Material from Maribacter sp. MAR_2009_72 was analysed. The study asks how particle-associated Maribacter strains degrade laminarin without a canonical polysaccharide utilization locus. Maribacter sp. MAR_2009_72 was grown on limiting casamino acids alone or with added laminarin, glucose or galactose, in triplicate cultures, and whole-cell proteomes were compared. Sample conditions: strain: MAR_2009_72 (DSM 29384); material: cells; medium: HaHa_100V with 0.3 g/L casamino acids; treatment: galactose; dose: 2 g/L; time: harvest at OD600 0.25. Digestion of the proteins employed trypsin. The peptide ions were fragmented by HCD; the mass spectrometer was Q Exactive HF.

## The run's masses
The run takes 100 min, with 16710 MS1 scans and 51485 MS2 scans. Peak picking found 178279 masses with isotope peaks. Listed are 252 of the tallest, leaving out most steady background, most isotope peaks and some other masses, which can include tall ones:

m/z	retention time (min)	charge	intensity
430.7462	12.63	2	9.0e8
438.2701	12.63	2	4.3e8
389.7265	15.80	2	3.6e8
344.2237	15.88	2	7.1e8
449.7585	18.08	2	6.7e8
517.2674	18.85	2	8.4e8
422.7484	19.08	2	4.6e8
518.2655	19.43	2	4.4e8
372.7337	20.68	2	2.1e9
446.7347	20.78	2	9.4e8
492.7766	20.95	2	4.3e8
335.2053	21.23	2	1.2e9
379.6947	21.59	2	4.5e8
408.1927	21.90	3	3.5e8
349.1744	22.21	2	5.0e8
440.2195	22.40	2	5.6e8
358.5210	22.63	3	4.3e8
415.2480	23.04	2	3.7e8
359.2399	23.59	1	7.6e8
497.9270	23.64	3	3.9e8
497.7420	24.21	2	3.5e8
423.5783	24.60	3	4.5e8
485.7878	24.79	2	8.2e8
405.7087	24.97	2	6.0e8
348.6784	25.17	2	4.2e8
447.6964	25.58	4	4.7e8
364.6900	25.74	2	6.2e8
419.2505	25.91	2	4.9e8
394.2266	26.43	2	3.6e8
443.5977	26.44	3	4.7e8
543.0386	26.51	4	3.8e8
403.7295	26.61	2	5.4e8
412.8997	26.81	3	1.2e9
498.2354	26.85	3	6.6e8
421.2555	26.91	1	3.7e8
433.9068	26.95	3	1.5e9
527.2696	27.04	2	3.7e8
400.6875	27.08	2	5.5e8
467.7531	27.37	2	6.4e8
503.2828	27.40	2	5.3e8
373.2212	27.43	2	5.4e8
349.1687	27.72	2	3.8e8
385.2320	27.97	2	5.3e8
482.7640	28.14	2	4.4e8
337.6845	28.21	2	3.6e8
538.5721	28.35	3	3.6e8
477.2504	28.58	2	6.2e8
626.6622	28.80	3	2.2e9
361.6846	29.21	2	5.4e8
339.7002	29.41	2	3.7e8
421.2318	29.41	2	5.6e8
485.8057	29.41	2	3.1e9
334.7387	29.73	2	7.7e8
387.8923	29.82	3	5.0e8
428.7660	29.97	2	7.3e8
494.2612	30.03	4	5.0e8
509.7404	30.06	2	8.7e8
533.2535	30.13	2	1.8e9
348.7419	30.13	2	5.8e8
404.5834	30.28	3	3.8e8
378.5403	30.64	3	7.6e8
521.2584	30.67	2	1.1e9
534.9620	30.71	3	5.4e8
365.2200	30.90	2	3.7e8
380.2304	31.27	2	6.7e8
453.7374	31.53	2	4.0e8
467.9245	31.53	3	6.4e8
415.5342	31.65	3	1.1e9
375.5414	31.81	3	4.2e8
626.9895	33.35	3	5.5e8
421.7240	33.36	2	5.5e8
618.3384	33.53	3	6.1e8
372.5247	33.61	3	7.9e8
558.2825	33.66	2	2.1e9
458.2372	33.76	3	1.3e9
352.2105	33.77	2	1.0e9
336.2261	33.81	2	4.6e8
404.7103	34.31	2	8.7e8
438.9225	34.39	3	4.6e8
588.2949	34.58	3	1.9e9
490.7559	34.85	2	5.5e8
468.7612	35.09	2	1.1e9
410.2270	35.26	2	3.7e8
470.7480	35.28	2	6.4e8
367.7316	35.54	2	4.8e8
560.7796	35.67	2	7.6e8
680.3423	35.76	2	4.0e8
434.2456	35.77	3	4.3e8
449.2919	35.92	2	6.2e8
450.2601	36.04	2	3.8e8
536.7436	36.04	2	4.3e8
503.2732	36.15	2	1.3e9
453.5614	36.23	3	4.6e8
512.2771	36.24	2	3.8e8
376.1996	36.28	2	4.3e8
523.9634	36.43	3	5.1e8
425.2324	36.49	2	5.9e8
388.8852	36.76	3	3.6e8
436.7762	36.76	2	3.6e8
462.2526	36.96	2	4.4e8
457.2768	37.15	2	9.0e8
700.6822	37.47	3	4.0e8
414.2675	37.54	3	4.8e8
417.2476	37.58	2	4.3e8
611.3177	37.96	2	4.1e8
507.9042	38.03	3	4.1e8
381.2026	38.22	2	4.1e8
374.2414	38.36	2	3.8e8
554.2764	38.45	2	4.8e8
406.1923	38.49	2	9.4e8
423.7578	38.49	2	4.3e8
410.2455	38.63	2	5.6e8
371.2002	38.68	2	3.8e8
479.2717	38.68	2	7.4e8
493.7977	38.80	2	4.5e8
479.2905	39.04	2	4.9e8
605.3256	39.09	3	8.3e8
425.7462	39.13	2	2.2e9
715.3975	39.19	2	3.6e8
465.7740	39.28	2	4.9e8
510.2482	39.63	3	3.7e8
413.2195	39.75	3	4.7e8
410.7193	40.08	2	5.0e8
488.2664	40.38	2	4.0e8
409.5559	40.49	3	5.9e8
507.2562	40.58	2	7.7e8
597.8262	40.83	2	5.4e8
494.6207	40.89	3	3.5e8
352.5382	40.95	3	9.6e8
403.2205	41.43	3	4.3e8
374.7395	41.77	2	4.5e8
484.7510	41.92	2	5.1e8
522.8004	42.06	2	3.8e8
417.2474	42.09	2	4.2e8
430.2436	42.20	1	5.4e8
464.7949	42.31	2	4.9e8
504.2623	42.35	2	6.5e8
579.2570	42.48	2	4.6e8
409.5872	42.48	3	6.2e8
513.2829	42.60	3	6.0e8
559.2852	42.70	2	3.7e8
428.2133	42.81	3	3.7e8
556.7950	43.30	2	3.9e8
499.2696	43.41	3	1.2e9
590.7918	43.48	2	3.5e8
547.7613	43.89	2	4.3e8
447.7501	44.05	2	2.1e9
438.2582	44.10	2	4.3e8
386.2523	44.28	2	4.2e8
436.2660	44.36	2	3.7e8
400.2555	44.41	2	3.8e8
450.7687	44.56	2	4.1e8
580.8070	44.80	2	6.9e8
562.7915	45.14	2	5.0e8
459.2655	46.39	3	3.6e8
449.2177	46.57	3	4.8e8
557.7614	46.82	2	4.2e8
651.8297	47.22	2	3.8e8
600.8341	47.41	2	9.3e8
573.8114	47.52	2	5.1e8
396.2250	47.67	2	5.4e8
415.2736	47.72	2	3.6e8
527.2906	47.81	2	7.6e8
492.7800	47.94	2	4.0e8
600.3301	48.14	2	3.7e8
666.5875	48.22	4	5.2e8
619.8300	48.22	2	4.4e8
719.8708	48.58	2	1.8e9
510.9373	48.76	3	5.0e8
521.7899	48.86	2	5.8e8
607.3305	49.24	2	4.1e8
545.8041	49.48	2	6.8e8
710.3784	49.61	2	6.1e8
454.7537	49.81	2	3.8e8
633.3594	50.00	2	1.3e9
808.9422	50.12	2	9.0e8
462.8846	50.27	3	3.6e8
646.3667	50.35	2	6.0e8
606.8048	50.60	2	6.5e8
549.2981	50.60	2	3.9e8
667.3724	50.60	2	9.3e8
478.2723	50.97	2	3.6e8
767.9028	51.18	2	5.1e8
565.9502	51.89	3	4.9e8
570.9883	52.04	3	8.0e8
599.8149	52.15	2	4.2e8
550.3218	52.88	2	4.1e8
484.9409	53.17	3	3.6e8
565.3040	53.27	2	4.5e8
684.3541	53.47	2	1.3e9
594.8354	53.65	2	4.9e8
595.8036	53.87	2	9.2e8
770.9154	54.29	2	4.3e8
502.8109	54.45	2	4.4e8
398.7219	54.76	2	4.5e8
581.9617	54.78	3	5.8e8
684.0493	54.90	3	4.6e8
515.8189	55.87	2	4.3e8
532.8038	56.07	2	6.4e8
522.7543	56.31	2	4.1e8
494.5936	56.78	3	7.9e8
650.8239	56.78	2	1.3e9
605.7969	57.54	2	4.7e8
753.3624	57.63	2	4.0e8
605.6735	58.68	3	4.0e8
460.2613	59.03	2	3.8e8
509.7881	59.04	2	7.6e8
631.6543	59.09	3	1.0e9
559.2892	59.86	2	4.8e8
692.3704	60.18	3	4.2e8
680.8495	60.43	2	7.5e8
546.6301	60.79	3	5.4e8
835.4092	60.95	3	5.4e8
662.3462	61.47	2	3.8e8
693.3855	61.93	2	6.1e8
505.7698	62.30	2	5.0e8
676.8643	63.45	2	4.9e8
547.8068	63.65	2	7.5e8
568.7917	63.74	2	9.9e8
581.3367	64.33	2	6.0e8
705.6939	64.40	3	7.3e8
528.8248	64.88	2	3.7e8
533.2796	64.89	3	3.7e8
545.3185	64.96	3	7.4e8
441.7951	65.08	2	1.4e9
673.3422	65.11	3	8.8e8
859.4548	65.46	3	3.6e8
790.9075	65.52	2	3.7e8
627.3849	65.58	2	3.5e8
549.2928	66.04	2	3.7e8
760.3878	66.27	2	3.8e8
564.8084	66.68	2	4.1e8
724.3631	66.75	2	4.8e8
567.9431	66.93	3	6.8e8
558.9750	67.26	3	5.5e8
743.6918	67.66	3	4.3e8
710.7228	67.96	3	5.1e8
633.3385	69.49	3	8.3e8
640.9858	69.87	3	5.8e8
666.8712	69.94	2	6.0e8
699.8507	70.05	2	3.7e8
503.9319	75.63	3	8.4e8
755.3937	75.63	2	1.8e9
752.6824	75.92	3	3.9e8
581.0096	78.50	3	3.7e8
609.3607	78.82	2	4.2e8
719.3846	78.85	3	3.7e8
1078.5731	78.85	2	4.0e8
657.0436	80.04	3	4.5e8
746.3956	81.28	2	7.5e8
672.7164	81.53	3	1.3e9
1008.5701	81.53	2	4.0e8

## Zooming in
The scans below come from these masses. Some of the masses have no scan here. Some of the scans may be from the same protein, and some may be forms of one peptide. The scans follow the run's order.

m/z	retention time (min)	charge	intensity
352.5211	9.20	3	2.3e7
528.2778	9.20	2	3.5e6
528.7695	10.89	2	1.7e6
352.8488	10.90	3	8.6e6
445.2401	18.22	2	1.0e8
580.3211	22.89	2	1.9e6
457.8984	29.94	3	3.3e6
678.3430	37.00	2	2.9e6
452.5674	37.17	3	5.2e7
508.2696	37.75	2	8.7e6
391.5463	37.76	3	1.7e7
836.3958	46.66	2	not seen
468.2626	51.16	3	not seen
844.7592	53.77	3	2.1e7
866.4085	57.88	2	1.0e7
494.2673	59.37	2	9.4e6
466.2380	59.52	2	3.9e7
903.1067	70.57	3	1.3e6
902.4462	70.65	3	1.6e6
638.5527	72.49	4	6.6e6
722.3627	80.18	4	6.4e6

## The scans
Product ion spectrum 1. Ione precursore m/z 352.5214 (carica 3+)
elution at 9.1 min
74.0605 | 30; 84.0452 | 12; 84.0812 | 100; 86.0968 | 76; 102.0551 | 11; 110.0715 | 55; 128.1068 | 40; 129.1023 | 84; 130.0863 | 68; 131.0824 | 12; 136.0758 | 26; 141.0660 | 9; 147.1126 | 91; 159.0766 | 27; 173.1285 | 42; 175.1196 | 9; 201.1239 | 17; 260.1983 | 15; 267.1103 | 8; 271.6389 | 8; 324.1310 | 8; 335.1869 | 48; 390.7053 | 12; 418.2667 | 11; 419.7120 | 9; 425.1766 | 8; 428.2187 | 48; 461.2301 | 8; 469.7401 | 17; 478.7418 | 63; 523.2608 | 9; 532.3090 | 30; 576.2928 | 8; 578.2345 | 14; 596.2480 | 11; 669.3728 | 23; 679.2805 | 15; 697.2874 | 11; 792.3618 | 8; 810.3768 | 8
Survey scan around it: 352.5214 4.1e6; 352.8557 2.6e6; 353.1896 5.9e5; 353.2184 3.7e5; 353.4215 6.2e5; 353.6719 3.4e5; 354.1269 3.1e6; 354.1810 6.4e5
Best hit: VTGEHNGTIK
Estimated confidence: 99%
Alternatives: none found
Annotated peaks: 74.0605 y1++ | 84.0452 imm. E-H2O | 84.0812 imm. K-NH3 | 86.0968 imm. L/I | 102.0551 imm. E | 110.0715 imm. H | 129.1023 y1-H2O | 130.0863 y1-NH3 | 131.0824 internal TG-CO | 141.0660 internal TG-H2O | 147.1126 y1 | 159.0766 internal TG | 173.1285 a2 | 201.1239 b2 | 260.1983 y2 | 267.1103 internal EH | 324.1310 internal GEH | 335.1869 y6++ | 390.7053 y7-H2O++ | 418.2667 y4 | 419.7120 y8-NH3++ | 425.1766 internal TGEH | 428.2187 y8++ | 469.7401 y9-H2O++ | 478.7418 y9++ | 532.3090 y5 | 669.3728 y6

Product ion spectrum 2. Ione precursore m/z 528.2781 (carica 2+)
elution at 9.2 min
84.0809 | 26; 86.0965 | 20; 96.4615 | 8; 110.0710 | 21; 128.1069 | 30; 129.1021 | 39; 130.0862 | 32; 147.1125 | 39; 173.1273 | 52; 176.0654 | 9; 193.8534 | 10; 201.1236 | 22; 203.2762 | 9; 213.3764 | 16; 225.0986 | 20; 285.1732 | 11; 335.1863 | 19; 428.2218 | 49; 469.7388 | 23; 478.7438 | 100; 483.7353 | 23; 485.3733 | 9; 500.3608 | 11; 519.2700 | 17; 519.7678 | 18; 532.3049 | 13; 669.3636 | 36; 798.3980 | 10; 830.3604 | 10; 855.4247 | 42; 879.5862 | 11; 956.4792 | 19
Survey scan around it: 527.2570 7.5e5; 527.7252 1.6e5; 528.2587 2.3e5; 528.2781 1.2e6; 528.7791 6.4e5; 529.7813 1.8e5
The same neutral mass as scan 1, in a different charge state and at about the same time. The peaks in common include scan 1's b2, y1, y5, y6, y6++, y8++ and y9++.
Best hit: VTGEHNGTIK
Estimated confidence: 99%
Alternatives: none found
Annotated peaks: 84.0809 imm. K-NH3 | 86.0965 imm. L/I | 110.0710 imm. H | 129.1021 y1-H2O | 130.0862 y1-NH3 | 147.1125 y1 | 173.1273 a2 | 201.1236 b2 | 335.1863 y6++ | 428.2218 y8++ | 469.7388 y9-H2O++ | 478.7438 y9++ | 519.2700 p-H2O++ | 519.7678 p-NH3++ | 532.3049 y5 | 669.3636 y6 | 798.3980 y7 | 855.4247 y8 | 956.4792 y9

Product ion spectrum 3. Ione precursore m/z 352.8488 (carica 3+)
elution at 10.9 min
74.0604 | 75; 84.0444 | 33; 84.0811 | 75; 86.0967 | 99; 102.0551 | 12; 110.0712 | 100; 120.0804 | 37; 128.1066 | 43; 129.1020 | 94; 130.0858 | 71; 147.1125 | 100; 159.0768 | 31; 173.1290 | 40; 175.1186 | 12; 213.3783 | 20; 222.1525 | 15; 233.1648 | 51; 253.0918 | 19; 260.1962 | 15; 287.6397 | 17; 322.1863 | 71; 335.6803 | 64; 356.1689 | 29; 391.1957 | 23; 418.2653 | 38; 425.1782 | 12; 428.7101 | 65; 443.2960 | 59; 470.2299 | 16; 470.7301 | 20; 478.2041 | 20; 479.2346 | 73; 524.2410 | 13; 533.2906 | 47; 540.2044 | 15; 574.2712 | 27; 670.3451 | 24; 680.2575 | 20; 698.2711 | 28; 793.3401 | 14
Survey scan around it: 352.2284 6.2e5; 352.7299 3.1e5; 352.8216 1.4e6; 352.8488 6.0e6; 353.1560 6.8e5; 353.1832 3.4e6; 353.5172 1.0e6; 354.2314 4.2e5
Compared with scan 1, this peptide measures about 0.98 Da heavier. Recurring here: scan 1's y1, y1++, y2 and y4. Moved by the same mass, divided by the ion's charge: scan 1's y5 to 533.2906, y6 to 670.3451, y6++ to 335.6803, y8++ to 428.7101, y9++ to 479.2346.
Best hit: VTGEHN[Deamidated]GTIK
Estimated confidence: 99%
Alternatives: none found
Annotated peaks: 74.0604 y1++ | 84.0444 imm. E-H2O | 84.0811 imm. K-NH3 | 86.0967 imm. L/I | 102.0551 imm. E | 110.0712 imm. H | 129.1020 y1-H2O | 130.0858 y1-NH3 | 147.1125 y1 | 159.0768 internal TG | 173.1290 a2 | 253.0918 internal HN[Deamidated] | 260.1962 y2 | 335.6803 y6++ | 391.1957 y7-H2O++ | 418.2653 y4 | 425.1782 internal TGEH | 428.7101 y8++ | 470.2299 y9-H2O++ | 479.2346 y9++ | 524.2410 b5 | 533.2906 y5 | 670.3451 y6

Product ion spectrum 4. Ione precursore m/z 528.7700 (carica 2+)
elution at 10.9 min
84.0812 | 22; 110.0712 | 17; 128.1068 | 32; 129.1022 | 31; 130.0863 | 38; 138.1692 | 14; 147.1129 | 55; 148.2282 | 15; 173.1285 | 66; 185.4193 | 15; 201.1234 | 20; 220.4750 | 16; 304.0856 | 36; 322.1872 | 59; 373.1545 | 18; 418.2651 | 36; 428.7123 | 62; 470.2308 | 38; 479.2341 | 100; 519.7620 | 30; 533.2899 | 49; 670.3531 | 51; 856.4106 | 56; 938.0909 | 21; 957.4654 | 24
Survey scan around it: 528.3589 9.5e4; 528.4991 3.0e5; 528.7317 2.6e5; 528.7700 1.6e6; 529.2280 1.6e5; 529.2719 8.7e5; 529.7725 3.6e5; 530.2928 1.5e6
Same neutral mass as scan 3, in a different charge state and at about the same time. The peaks in common include scan 3's y1, y4, y5, y6, y8++ and y9++.
Best hit: VTGEHN[Deamidated]GTIK
Estimated confidence: 98%
Alternatives: none found
Annotated peaks: 84.0812 imm. K-NH3 | 110.0712 imm. H | 129.1022 y1-H2O | 130.0863 y1-NH3 | 147.1129 y1 | 173.1285 a2 | 201.1234 b2 | 418.2651 y4 | 428.7123 y8++ | 470.2308 y9-H2O++ | 479.2341 y9++ | 519.7620 p-H2O++ | 533.2899 y5 | 670.3531 y6 | 856.4106 y8 | 957.4654 y9

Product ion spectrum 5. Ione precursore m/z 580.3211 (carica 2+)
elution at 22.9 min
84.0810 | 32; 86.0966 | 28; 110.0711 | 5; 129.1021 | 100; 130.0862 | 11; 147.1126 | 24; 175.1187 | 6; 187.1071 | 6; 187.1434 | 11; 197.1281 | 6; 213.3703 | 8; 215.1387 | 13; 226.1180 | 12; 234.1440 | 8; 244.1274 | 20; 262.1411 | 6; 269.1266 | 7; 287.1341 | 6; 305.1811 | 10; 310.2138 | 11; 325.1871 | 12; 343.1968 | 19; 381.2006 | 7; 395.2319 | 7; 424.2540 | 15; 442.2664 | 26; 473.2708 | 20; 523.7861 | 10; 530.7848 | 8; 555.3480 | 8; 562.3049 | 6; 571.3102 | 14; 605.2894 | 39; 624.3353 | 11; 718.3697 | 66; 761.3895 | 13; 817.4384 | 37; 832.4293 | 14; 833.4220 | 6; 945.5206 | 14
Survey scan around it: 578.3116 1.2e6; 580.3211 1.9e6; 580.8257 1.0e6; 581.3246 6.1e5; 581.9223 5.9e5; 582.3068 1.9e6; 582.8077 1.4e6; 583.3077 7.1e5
Best hit: VDKVLGQDASK
Estimated confidence: 99%
Alternatives: none found
Annotated peaks: 84.0810 imm. K-NH3 | 86.0966 imm. L/I | 129.1021 y1-H2O | 130.0862 y1-NH3 | 147.1126 y1 | 187.1071 a2 | 234.1440 y2 | 244.1274 internal DK | 305.1811 y3 | 325.1871 b3-H2O | 343.1968 b3 | 424.2540 b4-H2O | 442.2664 b4 | 473.2708 y9++ | 530.7848 y10++ | 555.3480 b5 | 571.3102 p-H2O++ | 605.2894 y6 | 718.3697 y7 | 817.4384 y8

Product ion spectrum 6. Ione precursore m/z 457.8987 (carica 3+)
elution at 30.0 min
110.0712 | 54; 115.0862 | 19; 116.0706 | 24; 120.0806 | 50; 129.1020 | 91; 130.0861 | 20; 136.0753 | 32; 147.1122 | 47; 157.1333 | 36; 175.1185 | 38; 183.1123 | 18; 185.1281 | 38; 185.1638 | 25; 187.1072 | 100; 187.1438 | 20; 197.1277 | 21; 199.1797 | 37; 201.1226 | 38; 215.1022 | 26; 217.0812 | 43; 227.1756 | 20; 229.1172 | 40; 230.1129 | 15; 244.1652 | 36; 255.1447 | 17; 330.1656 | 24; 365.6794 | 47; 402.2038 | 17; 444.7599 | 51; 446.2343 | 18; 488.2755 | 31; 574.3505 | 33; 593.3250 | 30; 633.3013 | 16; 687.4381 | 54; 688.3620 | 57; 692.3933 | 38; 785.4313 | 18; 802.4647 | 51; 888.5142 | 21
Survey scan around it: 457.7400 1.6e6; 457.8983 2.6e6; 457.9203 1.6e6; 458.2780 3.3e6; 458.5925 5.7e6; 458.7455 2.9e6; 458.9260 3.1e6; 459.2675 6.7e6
Best hit: no peptide assigned

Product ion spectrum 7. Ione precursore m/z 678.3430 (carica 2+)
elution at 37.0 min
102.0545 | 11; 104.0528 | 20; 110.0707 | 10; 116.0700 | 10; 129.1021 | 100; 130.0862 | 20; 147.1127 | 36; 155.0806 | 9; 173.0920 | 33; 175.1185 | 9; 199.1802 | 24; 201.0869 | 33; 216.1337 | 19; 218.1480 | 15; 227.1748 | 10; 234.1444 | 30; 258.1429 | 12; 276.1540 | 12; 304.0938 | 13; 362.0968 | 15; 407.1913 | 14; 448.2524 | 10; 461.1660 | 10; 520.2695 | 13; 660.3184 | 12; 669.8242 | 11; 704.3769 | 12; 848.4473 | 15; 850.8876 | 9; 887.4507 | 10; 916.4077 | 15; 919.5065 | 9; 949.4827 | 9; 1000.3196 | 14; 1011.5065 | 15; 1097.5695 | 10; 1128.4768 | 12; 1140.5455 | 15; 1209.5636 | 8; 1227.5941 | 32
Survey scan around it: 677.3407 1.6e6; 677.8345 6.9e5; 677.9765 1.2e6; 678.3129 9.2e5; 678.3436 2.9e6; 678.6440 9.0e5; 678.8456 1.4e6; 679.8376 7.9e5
Best hit: KSEYSIQLMEK
Estimated confidence: 90%
Alternatives: none found
Annotated peaks: 102.0545 imm. E | 104.0528 imm. M | 129.1021 y1-H2O | 130.0862 y1-NH3 | 147.1127 y1 | 216.1337 b2 | 258.1429 y2-H2O | 276.1540 y2 | 407.1913 y3 | 520.2695 y4 | 669.8242 p-NH3++ | 848.4473 y7 | 949.4827 b8 | 1011.5065 y8 | 1140.5455 y9 | 1209.5636 b10 | 1227.5941 y10

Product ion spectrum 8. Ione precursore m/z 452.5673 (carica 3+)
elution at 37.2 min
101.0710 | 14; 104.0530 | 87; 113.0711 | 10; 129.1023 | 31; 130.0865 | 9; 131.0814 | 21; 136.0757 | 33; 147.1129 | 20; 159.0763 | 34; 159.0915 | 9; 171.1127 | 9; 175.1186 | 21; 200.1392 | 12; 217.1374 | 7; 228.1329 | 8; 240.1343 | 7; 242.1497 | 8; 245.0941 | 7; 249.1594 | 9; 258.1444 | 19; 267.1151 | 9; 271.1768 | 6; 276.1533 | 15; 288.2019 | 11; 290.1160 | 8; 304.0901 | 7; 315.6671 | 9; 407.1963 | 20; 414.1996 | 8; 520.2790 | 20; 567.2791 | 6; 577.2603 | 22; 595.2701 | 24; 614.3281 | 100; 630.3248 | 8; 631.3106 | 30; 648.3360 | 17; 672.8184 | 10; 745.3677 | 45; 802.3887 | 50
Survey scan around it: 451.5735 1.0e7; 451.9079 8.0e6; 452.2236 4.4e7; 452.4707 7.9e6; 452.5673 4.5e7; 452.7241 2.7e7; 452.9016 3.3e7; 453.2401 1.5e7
The same neutral mass as scan 7, at another charge and at about the same time. Shared peaks include scan 7's y1, y2, y3 and y4.
Best hit: KSEYSIQLMEK
Estimated confidence: 99%
Alternatives: none found
Annotated peaks: 101.0710 imm. Q | 104.0530 imm. M | 129.1023 y1-H2O | 130.0865 y1-NH3 | 136.0757 imm. Y | 147.1129 y1 | 242.1497 internal IQ | 258.1444 y2-H2O | 276.1533 y2 | 315.6671 y5-H2O++ | 407.1963 y3 | 520.2790 y4 | 567.2791 a5 | 577.2603 b5-H2O | 595.2701 b5 | 630.3248 y5-H2O | 631.3106 y5-NH3 | 648.3360 y5

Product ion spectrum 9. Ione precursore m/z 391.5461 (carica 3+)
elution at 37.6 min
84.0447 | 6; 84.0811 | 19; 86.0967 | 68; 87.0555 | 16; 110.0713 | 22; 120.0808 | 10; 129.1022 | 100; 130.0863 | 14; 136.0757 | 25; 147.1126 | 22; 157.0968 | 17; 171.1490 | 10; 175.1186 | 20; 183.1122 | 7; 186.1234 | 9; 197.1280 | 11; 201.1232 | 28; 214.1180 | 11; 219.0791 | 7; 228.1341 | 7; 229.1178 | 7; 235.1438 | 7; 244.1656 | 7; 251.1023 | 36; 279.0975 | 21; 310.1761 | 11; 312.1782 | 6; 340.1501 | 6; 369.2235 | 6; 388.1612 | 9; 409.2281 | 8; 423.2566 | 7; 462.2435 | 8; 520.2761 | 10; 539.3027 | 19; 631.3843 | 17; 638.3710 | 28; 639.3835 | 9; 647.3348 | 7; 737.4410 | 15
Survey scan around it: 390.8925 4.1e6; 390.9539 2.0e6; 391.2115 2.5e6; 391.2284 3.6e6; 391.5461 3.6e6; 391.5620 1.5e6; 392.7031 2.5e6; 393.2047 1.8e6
Best hit: GVDYVVNLHR via the M+1 peak
Estimated confidence: 99%
Alternatives: none found
Protein: L-threonylcarbamoyladenylate synthase (SAMN05192540_2261, A0A1H4PGS0, Maribacter dokdonensis)
Annotated peaks: 86.0967 imm. L/I | 87.0555 imm. N | 110.0713 imm. H | 129.1022 a2 | 136.0757 imm. Y | 157.0968 b2 | 175.1186 y1 | 186.1234 internal VN-CO | 214.1180 internal VN | 228.1341 internal NL | 251.1023 internal DY-CO | 279.0975 internal DY | 312.1782 y2 | 369.2235 y6++ | 539.3027 y4 | 638.3710 y5 | 737.4410 y6

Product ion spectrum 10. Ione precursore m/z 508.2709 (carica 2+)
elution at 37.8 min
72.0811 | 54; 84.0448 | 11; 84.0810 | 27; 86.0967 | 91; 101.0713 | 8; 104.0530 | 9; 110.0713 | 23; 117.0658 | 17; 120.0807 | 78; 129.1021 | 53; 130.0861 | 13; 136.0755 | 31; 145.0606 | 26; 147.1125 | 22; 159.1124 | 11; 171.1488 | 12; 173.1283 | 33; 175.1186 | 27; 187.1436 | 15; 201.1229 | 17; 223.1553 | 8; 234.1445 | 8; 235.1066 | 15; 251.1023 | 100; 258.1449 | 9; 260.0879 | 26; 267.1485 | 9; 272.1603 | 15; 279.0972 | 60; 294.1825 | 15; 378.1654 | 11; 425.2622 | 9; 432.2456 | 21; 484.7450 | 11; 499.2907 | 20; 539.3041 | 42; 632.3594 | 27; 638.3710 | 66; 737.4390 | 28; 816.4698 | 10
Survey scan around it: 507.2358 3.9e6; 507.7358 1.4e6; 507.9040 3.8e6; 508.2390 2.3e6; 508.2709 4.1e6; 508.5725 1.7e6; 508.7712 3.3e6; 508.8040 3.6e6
Best hit: DYVVNLHR
Estimated confidence: 99%
Alternatives: none found
Protein: L-threonylcarbamoyladenylate synthase (SAMN05192540_2261, A0A1H4PGS0, Maribacter dokdonensis)
Annotated peaks: 72.0811 imm. V | 86.0967 imm. L/I | 110.0713 imm. H | 136.0755 imm. Y | 175.1186 y1 | 251.1023 a2 | 279.0972 b2 | 378.1654 b3 | 425.2622 y3 | 539.3041 y4 | 638.3710 y5 | 737.4390 y6

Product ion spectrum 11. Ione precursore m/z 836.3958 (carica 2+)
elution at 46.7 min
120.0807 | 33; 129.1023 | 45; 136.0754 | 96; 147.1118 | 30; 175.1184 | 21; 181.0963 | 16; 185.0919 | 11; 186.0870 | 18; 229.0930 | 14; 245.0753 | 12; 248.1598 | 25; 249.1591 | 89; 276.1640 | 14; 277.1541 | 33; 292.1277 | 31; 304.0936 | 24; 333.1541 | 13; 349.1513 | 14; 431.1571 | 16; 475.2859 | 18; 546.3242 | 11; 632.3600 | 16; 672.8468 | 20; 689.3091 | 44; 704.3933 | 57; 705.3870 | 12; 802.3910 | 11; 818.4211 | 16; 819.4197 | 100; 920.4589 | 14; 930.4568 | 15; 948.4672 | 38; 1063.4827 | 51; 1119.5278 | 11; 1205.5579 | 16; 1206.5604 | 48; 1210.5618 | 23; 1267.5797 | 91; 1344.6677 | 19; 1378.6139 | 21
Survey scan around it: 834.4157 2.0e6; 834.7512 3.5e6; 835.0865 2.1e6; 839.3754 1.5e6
Best hit: IYQGFDEN[Deamidated]GTANLTK
Estimated confidence: 98%
Alternatives: none found
Annotated peaks: 120.0807 imm. F | 129.1023 y1-H2O | 136.0754 imm. Y | 147.1118 y1 | 186.0870 internal QG | 245.0753 internal DE | 248.1598 y2 | 249.1591 a2 | 277.1541 b2 | 292.1277 internal YQ | 333.1541 internal QGF | 349.1513 internal YQG | 475.2859 y4 | 546.3242 y5 | 689.3091 y13-H2O++ | 704.3933 y7 | 802.3910 y8-NH3 | 819.4197 y8 | 930.4568 y9-H2O | 948.4672 y9 | 1063.4827 y10 | 1210.5618 y11 | 1267.5797 y12 | 1378.6139 y13-NH3

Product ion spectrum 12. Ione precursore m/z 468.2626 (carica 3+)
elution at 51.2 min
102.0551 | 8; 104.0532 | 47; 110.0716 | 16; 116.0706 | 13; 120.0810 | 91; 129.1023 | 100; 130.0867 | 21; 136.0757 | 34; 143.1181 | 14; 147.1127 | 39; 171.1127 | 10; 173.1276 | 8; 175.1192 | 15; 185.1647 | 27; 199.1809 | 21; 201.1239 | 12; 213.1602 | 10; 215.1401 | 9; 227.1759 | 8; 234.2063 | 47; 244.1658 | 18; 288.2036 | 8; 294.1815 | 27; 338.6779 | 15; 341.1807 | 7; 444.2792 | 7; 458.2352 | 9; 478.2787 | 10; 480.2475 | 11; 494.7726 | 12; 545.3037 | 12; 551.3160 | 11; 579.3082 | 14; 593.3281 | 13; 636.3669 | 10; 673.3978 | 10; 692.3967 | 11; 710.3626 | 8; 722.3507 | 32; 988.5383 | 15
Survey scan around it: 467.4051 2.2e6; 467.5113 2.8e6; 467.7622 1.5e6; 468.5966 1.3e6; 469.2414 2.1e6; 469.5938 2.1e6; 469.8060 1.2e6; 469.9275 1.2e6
Best hit: MGIIEDLKSQLR
Estimated confidence: 85%
Alternatives: other, probability 15%
Protein: Biopolymer transport protein ExbD (SAMN05192545_2932, A0ABY0UTV1, Maribacter dokdonensis)
Annotated peaks: 102.0551 imm. E | 104.0532 imm. M | 175.1192 y1 | 288.2036 y2 | 494.7726 y8++ | 551.3160 y9++ | 636.3669 y11++ | 988.5383 y8

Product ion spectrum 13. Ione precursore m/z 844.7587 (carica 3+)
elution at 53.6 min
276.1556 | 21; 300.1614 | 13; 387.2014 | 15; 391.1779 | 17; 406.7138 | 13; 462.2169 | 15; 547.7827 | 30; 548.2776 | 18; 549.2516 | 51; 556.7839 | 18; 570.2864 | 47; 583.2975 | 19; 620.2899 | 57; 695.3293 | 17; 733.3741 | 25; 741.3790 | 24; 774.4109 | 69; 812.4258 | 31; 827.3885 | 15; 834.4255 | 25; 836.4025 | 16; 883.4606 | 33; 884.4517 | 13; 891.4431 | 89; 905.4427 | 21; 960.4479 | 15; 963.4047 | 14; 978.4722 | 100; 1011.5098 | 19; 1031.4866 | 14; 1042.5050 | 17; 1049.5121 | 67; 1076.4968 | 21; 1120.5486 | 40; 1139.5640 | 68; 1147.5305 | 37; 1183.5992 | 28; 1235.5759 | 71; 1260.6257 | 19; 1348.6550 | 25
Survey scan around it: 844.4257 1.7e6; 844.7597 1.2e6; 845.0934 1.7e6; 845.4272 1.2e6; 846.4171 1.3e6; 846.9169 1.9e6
Best hit: ALKGGDAQAAQTAIDAASGTIASADEK via the M+1 peak
Estimated confidence: 99%
Alternatives: none found
Annotated peaks: 276.1556 y2 | 391.1779 y3 | 406.7138 b9++ | 462.2169 y4 | 547.7827 b12-H2O++ | 548.2776 b12-NH3++ | 549.2516 y5 | 556.7839 b12++ | 583.2975 b13-H2O++ | 620.2899 y6 | 733.3741 y7 | 741.3790 b8 | 812.4258 b9 | 834.4255 y8 | 883.4606 b10 | 891.4431 y9 | 960.4479 y10-H2O | 978.4722 y10 | 1011.5098 b11 | 1031.4866 y11-H2O | 1049.5121 y11 | 1120.5486 y12 | 1183.5992 b13 | 1235.5759 y13 | 1348.6550 y14

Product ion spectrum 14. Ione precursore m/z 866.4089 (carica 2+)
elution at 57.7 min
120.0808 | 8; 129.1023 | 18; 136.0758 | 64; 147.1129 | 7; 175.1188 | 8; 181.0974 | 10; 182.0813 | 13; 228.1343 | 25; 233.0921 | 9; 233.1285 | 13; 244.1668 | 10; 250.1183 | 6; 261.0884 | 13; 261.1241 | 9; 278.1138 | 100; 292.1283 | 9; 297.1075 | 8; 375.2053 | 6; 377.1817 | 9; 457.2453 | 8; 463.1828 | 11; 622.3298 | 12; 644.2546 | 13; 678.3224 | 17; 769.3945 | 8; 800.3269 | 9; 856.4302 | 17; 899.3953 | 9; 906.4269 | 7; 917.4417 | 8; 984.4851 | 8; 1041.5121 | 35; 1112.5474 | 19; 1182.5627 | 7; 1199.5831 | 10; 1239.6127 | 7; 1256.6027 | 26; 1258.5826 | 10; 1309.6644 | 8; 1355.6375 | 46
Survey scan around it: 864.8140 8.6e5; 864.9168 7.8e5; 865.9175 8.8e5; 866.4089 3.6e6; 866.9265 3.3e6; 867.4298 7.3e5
Best hit: YNVPSEDEELVFYK
Estimated confidence: 90%
Alternatives: none found
Protein: Arginase family enzyme (SAMN05192545_0068, A0ABY0U0T7, Maribacter dokdonensis)
Annotated peaks: 120.0808 imm. F | 129.1023 y1-H2O | 136.0758 imm. Y | 147.1129 y1 | 250.1183 a2 | 261.0884 b2-NH3 | 278.1138 b2 | 377.1817 b3 | 457.2453 y3 | 678.3224 y11++ | 1258.5826 y10 | 1355.6375 y11

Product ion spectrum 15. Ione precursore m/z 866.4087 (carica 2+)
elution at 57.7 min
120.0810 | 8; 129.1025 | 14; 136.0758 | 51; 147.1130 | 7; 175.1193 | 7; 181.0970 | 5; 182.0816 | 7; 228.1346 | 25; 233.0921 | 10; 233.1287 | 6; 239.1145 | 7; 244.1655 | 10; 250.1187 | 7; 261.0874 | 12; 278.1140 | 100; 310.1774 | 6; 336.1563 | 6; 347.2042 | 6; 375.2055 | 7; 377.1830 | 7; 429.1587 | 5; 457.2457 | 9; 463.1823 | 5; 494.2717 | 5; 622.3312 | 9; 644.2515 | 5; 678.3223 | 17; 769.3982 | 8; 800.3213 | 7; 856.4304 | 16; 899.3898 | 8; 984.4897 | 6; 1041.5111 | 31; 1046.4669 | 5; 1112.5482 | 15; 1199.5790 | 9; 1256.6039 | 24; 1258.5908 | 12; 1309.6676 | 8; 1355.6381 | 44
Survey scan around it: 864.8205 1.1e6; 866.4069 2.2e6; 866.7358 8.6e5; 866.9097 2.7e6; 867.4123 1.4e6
Same precursor as scan 14 and at about the same time. The peaks in common include that scan's b2, b3, y1, y3, y10, y11 and y11++.
Best hit: YNVPSEDEELVFYK
Estimated confidence: 90%
Alternatives: none found
Protein: Arginase family enzyme (SAMN05192545_0068, A0ABY0U0T7, Maribacter dokdonensis)
Annotated peaks: 120.0810 imm. F | 129.1025 y1-H2O | 136.0758 imm. Y | 147.1130 y1 | 250.1187 a2 | 261.0874 b2-NH3 | 278.1140 b2 | 310.1774 y2 | 377.1830 b3 | 457.2457 y3 | 678.3223 y11++ | 1258.5908 y10 | 1355.6381 y11

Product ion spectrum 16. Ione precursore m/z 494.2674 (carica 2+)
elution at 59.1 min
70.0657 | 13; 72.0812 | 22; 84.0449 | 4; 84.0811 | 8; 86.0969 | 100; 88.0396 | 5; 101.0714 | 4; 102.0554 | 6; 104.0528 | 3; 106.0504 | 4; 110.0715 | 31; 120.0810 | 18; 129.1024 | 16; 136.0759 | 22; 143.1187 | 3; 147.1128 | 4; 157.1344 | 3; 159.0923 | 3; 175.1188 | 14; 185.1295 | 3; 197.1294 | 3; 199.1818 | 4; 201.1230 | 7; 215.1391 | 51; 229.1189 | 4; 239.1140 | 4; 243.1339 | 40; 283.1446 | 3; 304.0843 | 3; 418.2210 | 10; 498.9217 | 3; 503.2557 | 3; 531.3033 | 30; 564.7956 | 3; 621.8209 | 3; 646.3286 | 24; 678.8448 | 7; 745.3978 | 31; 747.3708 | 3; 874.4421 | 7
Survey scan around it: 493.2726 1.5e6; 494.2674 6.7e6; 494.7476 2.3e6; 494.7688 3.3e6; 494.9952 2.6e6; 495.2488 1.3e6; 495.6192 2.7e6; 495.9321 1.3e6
Best hit: LEVDLGWR
Estimated confidence: 99%
Alternatives: none found
Annotated peaks: 72.0812 imm. V | 84.0449 imm. E-H2O | 86.0969 imm. L/I | 88.0396 imm. D | 102.0554 imm. E | 159.0923 imm. W | 175.1188 y1 | 201.1230 internal EV-CO | 215.1391 a2 | 229.1189 internal EV | 243.1339 b2 | 418.2210 y3 | 531.3033 y4 | 646.3286 y5 | 745.3978 y6 | 874.4421 y7

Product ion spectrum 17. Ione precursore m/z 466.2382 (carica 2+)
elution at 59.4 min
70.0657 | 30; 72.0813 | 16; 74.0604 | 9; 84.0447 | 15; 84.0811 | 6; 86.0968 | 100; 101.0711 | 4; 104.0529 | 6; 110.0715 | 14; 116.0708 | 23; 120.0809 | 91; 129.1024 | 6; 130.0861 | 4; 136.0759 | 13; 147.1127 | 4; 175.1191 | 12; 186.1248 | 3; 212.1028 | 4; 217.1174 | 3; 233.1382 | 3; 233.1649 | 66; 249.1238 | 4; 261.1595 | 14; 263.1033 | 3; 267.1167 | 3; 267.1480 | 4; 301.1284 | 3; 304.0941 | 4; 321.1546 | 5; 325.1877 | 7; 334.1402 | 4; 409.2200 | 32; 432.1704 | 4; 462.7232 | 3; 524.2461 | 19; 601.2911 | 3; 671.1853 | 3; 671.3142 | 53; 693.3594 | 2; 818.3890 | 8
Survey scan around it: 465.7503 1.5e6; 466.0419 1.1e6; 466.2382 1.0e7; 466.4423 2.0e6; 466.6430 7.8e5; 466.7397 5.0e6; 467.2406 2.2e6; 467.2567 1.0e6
Best hit: LFFDAYR
Estimated confidence: 99%
Alternatives: none found
Protein: Arginase family enzyme (SAMN05192545_0068, A0ABY0U0T7, Maribacter dokdonensis)
Annotated peaks: 86.0968 imm. L/I | 120.0809 imm. F | 136.0759 imm. Y | 175.1191 y1 | 233.1649 a2 | 261.1595 b2 | 263.1033 internal FD | 321.1546 y2-NH3 | 334.1402 internal FDA | 409.2200 y3 | 524.2461 y4 | 671.3142 y5 | 818.3890 y6

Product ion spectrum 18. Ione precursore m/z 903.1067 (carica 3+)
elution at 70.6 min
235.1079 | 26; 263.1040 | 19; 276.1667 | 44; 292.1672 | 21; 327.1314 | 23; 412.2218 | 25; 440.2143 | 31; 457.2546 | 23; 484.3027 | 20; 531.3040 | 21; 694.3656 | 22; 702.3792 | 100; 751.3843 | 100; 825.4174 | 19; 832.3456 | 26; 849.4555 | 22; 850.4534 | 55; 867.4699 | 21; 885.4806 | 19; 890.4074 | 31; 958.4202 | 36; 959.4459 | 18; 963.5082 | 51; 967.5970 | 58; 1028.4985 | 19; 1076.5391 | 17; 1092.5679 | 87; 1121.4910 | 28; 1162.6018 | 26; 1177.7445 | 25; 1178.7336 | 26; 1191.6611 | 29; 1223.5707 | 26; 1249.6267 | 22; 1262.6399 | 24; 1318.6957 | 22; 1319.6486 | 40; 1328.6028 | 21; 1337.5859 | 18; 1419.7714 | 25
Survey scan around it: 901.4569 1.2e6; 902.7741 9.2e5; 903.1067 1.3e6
Best hit: DFYKYDPVADNWVELVGYGGNKR via the M+2 peak
Estimated confidence: 90%
Alternatives: none found
Annotated peaks: 235.1079 a2 | 263.1040 b2 | 457.2546 y4-NH3 | 531.3040 y5 | 694.3656 y6 | 751.3843 y7 | 832.3456 b6 | 850.4534 y8 | 1076.5391 y19++ | 1092.5679 y10 | 1191.6611 y11 | 1328.6028 b11

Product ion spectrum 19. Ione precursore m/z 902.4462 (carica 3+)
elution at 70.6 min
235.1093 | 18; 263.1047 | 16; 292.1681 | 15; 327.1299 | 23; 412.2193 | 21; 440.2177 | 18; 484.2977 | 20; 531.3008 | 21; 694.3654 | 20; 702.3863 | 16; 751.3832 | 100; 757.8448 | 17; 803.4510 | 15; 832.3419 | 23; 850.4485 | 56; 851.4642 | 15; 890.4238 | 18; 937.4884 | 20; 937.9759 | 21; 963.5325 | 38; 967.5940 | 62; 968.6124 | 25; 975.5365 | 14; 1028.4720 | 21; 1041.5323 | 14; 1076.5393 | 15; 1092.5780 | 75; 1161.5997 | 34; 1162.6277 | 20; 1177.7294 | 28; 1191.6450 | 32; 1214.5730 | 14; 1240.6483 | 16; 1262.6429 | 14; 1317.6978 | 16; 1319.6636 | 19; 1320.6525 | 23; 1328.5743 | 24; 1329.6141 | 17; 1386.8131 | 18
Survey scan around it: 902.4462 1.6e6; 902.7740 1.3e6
Best hit: DFYKYDPVADNWVELVGYGGNKR
Estimated confidence: 90%
Alternatives: none found
Annotated peaks: 235.1093 a2 | 263.1047 b2 | 531.3008 y5 | 694.3654 y6 | 751.3832 y7 | 757.8448 b12++ | 832.3419 b6 | 850.4485 y8 | 937.4884 y17++ | 963.5325 y9 | 1028.4720 b8 | 1076.5393 y19++ | 1092.5780 y10 | 1191.6450 y11 | 1328.5743 b11

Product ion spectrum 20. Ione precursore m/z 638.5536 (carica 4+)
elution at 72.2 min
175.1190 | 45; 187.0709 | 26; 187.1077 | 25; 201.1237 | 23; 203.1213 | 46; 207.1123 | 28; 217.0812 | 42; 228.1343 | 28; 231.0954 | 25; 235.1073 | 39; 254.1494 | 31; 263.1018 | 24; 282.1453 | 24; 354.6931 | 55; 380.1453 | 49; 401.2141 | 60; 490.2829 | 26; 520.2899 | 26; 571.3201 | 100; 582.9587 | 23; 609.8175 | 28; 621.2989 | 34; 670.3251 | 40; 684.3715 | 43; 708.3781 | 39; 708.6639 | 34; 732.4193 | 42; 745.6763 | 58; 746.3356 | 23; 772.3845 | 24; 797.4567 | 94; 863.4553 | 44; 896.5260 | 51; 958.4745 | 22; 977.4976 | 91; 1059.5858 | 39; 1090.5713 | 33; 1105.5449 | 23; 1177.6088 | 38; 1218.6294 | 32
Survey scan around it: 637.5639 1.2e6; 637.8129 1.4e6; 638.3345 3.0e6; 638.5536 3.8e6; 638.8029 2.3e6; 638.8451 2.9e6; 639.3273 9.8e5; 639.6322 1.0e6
Best hit: EGLQDFDYDHILFSYHGIPER
Estimated confidence: 99%
Alternatives: none found
Annotated peaks: 175.1190 y1 | 187.0709 b2 | 282.1453 b3-H2O | 354.6931 y6++ | 401.2141 y3 | 571.3201 y5 | 582.9587 y14+++ | 609.8175 y10++ | 621.2989 y15+++ | 670.3251 y16+++ | 708.3781 y6 | 708.6639 y17+++ | 958.4745 y8 | 1105.5449 y9 | 1218.6294 y10
Likely also present: VSINMEITIEK (2+), giving 187.1077 b2 | 732.4193 y6 | 863.4553 y7 | 977.4976 y8 | 1177.6088 y10

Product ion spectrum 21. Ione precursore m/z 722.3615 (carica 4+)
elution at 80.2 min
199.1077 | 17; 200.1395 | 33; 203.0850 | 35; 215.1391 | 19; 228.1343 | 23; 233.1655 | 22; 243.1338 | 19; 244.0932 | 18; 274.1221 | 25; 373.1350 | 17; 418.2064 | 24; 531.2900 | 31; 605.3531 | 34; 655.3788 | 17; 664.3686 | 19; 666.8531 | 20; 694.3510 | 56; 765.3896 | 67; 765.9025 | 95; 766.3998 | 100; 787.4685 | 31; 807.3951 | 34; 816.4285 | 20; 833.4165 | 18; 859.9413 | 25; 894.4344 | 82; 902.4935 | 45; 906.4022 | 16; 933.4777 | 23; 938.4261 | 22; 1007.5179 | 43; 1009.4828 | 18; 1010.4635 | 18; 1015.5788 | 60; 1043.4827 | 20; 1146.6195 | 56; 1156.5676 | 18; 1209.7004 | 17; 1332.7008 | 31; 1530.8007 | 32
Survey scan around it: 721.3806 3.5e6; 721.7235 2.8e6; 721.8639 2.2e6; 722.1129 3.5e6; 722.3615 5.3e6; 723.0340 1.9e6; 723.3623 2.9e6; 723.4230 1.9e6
Best hit: AMAFLNEELFSTPTWMLDEEILKR via the M+2 peak
Estimated confidence: 95%
Alternatives: none found
Annotated peaks: 199.1077 internal TP | 200.1395 y3-NH3++ | 203.0850 b2 | 215.1391 internal EL-CO | 228.1343 internal LN | 243.1338 internal EL | 244.0932 internal NE | 274.1221 b3 | 373.1350 internal NEE | 666.8531 y10++ | 765.9025 y12++ | 766.3998 y12++ isotope | 787.4685 y6 | 816.4285 y13++ | 859.9413 y14++ | 902.4935 y7 | 906.4022 b8 | 933.4777 y15++ | 1015.5788 y8 | 1146.6195 y9 | 1332.7008 y10 | 1530.8007 y12

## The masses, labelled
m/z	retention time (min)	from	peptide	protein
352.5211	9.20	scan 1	VTGEHNGTIK	-
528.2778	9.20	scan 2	VTGEHNGTIK	-
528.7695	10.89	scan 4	VTGEHN[Deamidated]GTIK	-
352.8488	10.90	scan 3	VTGEHN[Deamidated]GTIK	-
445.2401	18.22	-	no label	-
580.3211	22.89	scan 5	VDKVLGQDASK	-
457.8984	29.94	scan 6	no label	-
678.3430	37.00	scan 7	KSEYSIQLMEK	-
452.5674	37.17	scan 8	KSEYSIQLMEK	-
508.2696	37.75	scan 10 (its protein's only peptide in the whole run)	DYVVNLHR	L-threonylcarbamoyladenylate synthase (A0A1H4PGS0) (rests on one peptide)
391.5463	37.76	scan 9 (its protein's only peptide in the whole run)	GVDYVVNLHR via the M+1 peak	L-threonylcarbamoyladenylate synthase (A0A1H4PGS0) (rests on one peptide)
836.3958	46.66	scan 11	IYQGFDEN[Deamidated]GTANLTK	-
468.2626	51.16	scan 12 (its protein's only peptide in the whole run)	MGIIEDLKSQLR	Biopolymer transport protein ExbD (A0ABY0UTV1) (rests on one peptide)
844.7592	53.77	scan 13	ALKGGDAQAAQTAIDAASGTIASADEK via the M+1 peak	-
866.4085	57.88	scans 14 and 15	YNVPSEDEELVFYK	Arginase family enzyme (A0ABY0U0T7)
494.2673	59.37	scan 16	LEVDLGWR	-
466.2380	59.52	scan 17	LFFDAYR	Arginase family enzyme (A0ABY0U0T7)
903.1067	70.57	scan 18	DFYKYDPVADNWVELVGYGGNKR via the M+2 peak	-
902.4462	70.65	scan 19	DFYKYDPVADNWVELVGYGGNKR	-
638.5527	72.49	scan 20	EGLQDFDYDHILFSYHGIPER	-
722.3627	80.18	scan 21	AMAFLNEELFSTPTWMLDEEILKR via the M+2 peak	-

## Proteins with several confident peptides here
- Scans 9 and 10: 2 peptides of L-threonylcarbamoyladenylate synthase (SAMN05192540_2261, A0A1H4PGS0, Maribacter dokdonensis). These scans cover residues 153-162 of its 186 residues.
- Scans 14, 15 and 17: 2 peptides of Arginase family enzyme (SAMN05192545_0068, A0ABY0U0T7, Maribacter dokdonensis). These scans cover residues 202-208 and 317-330 of its 385 residues.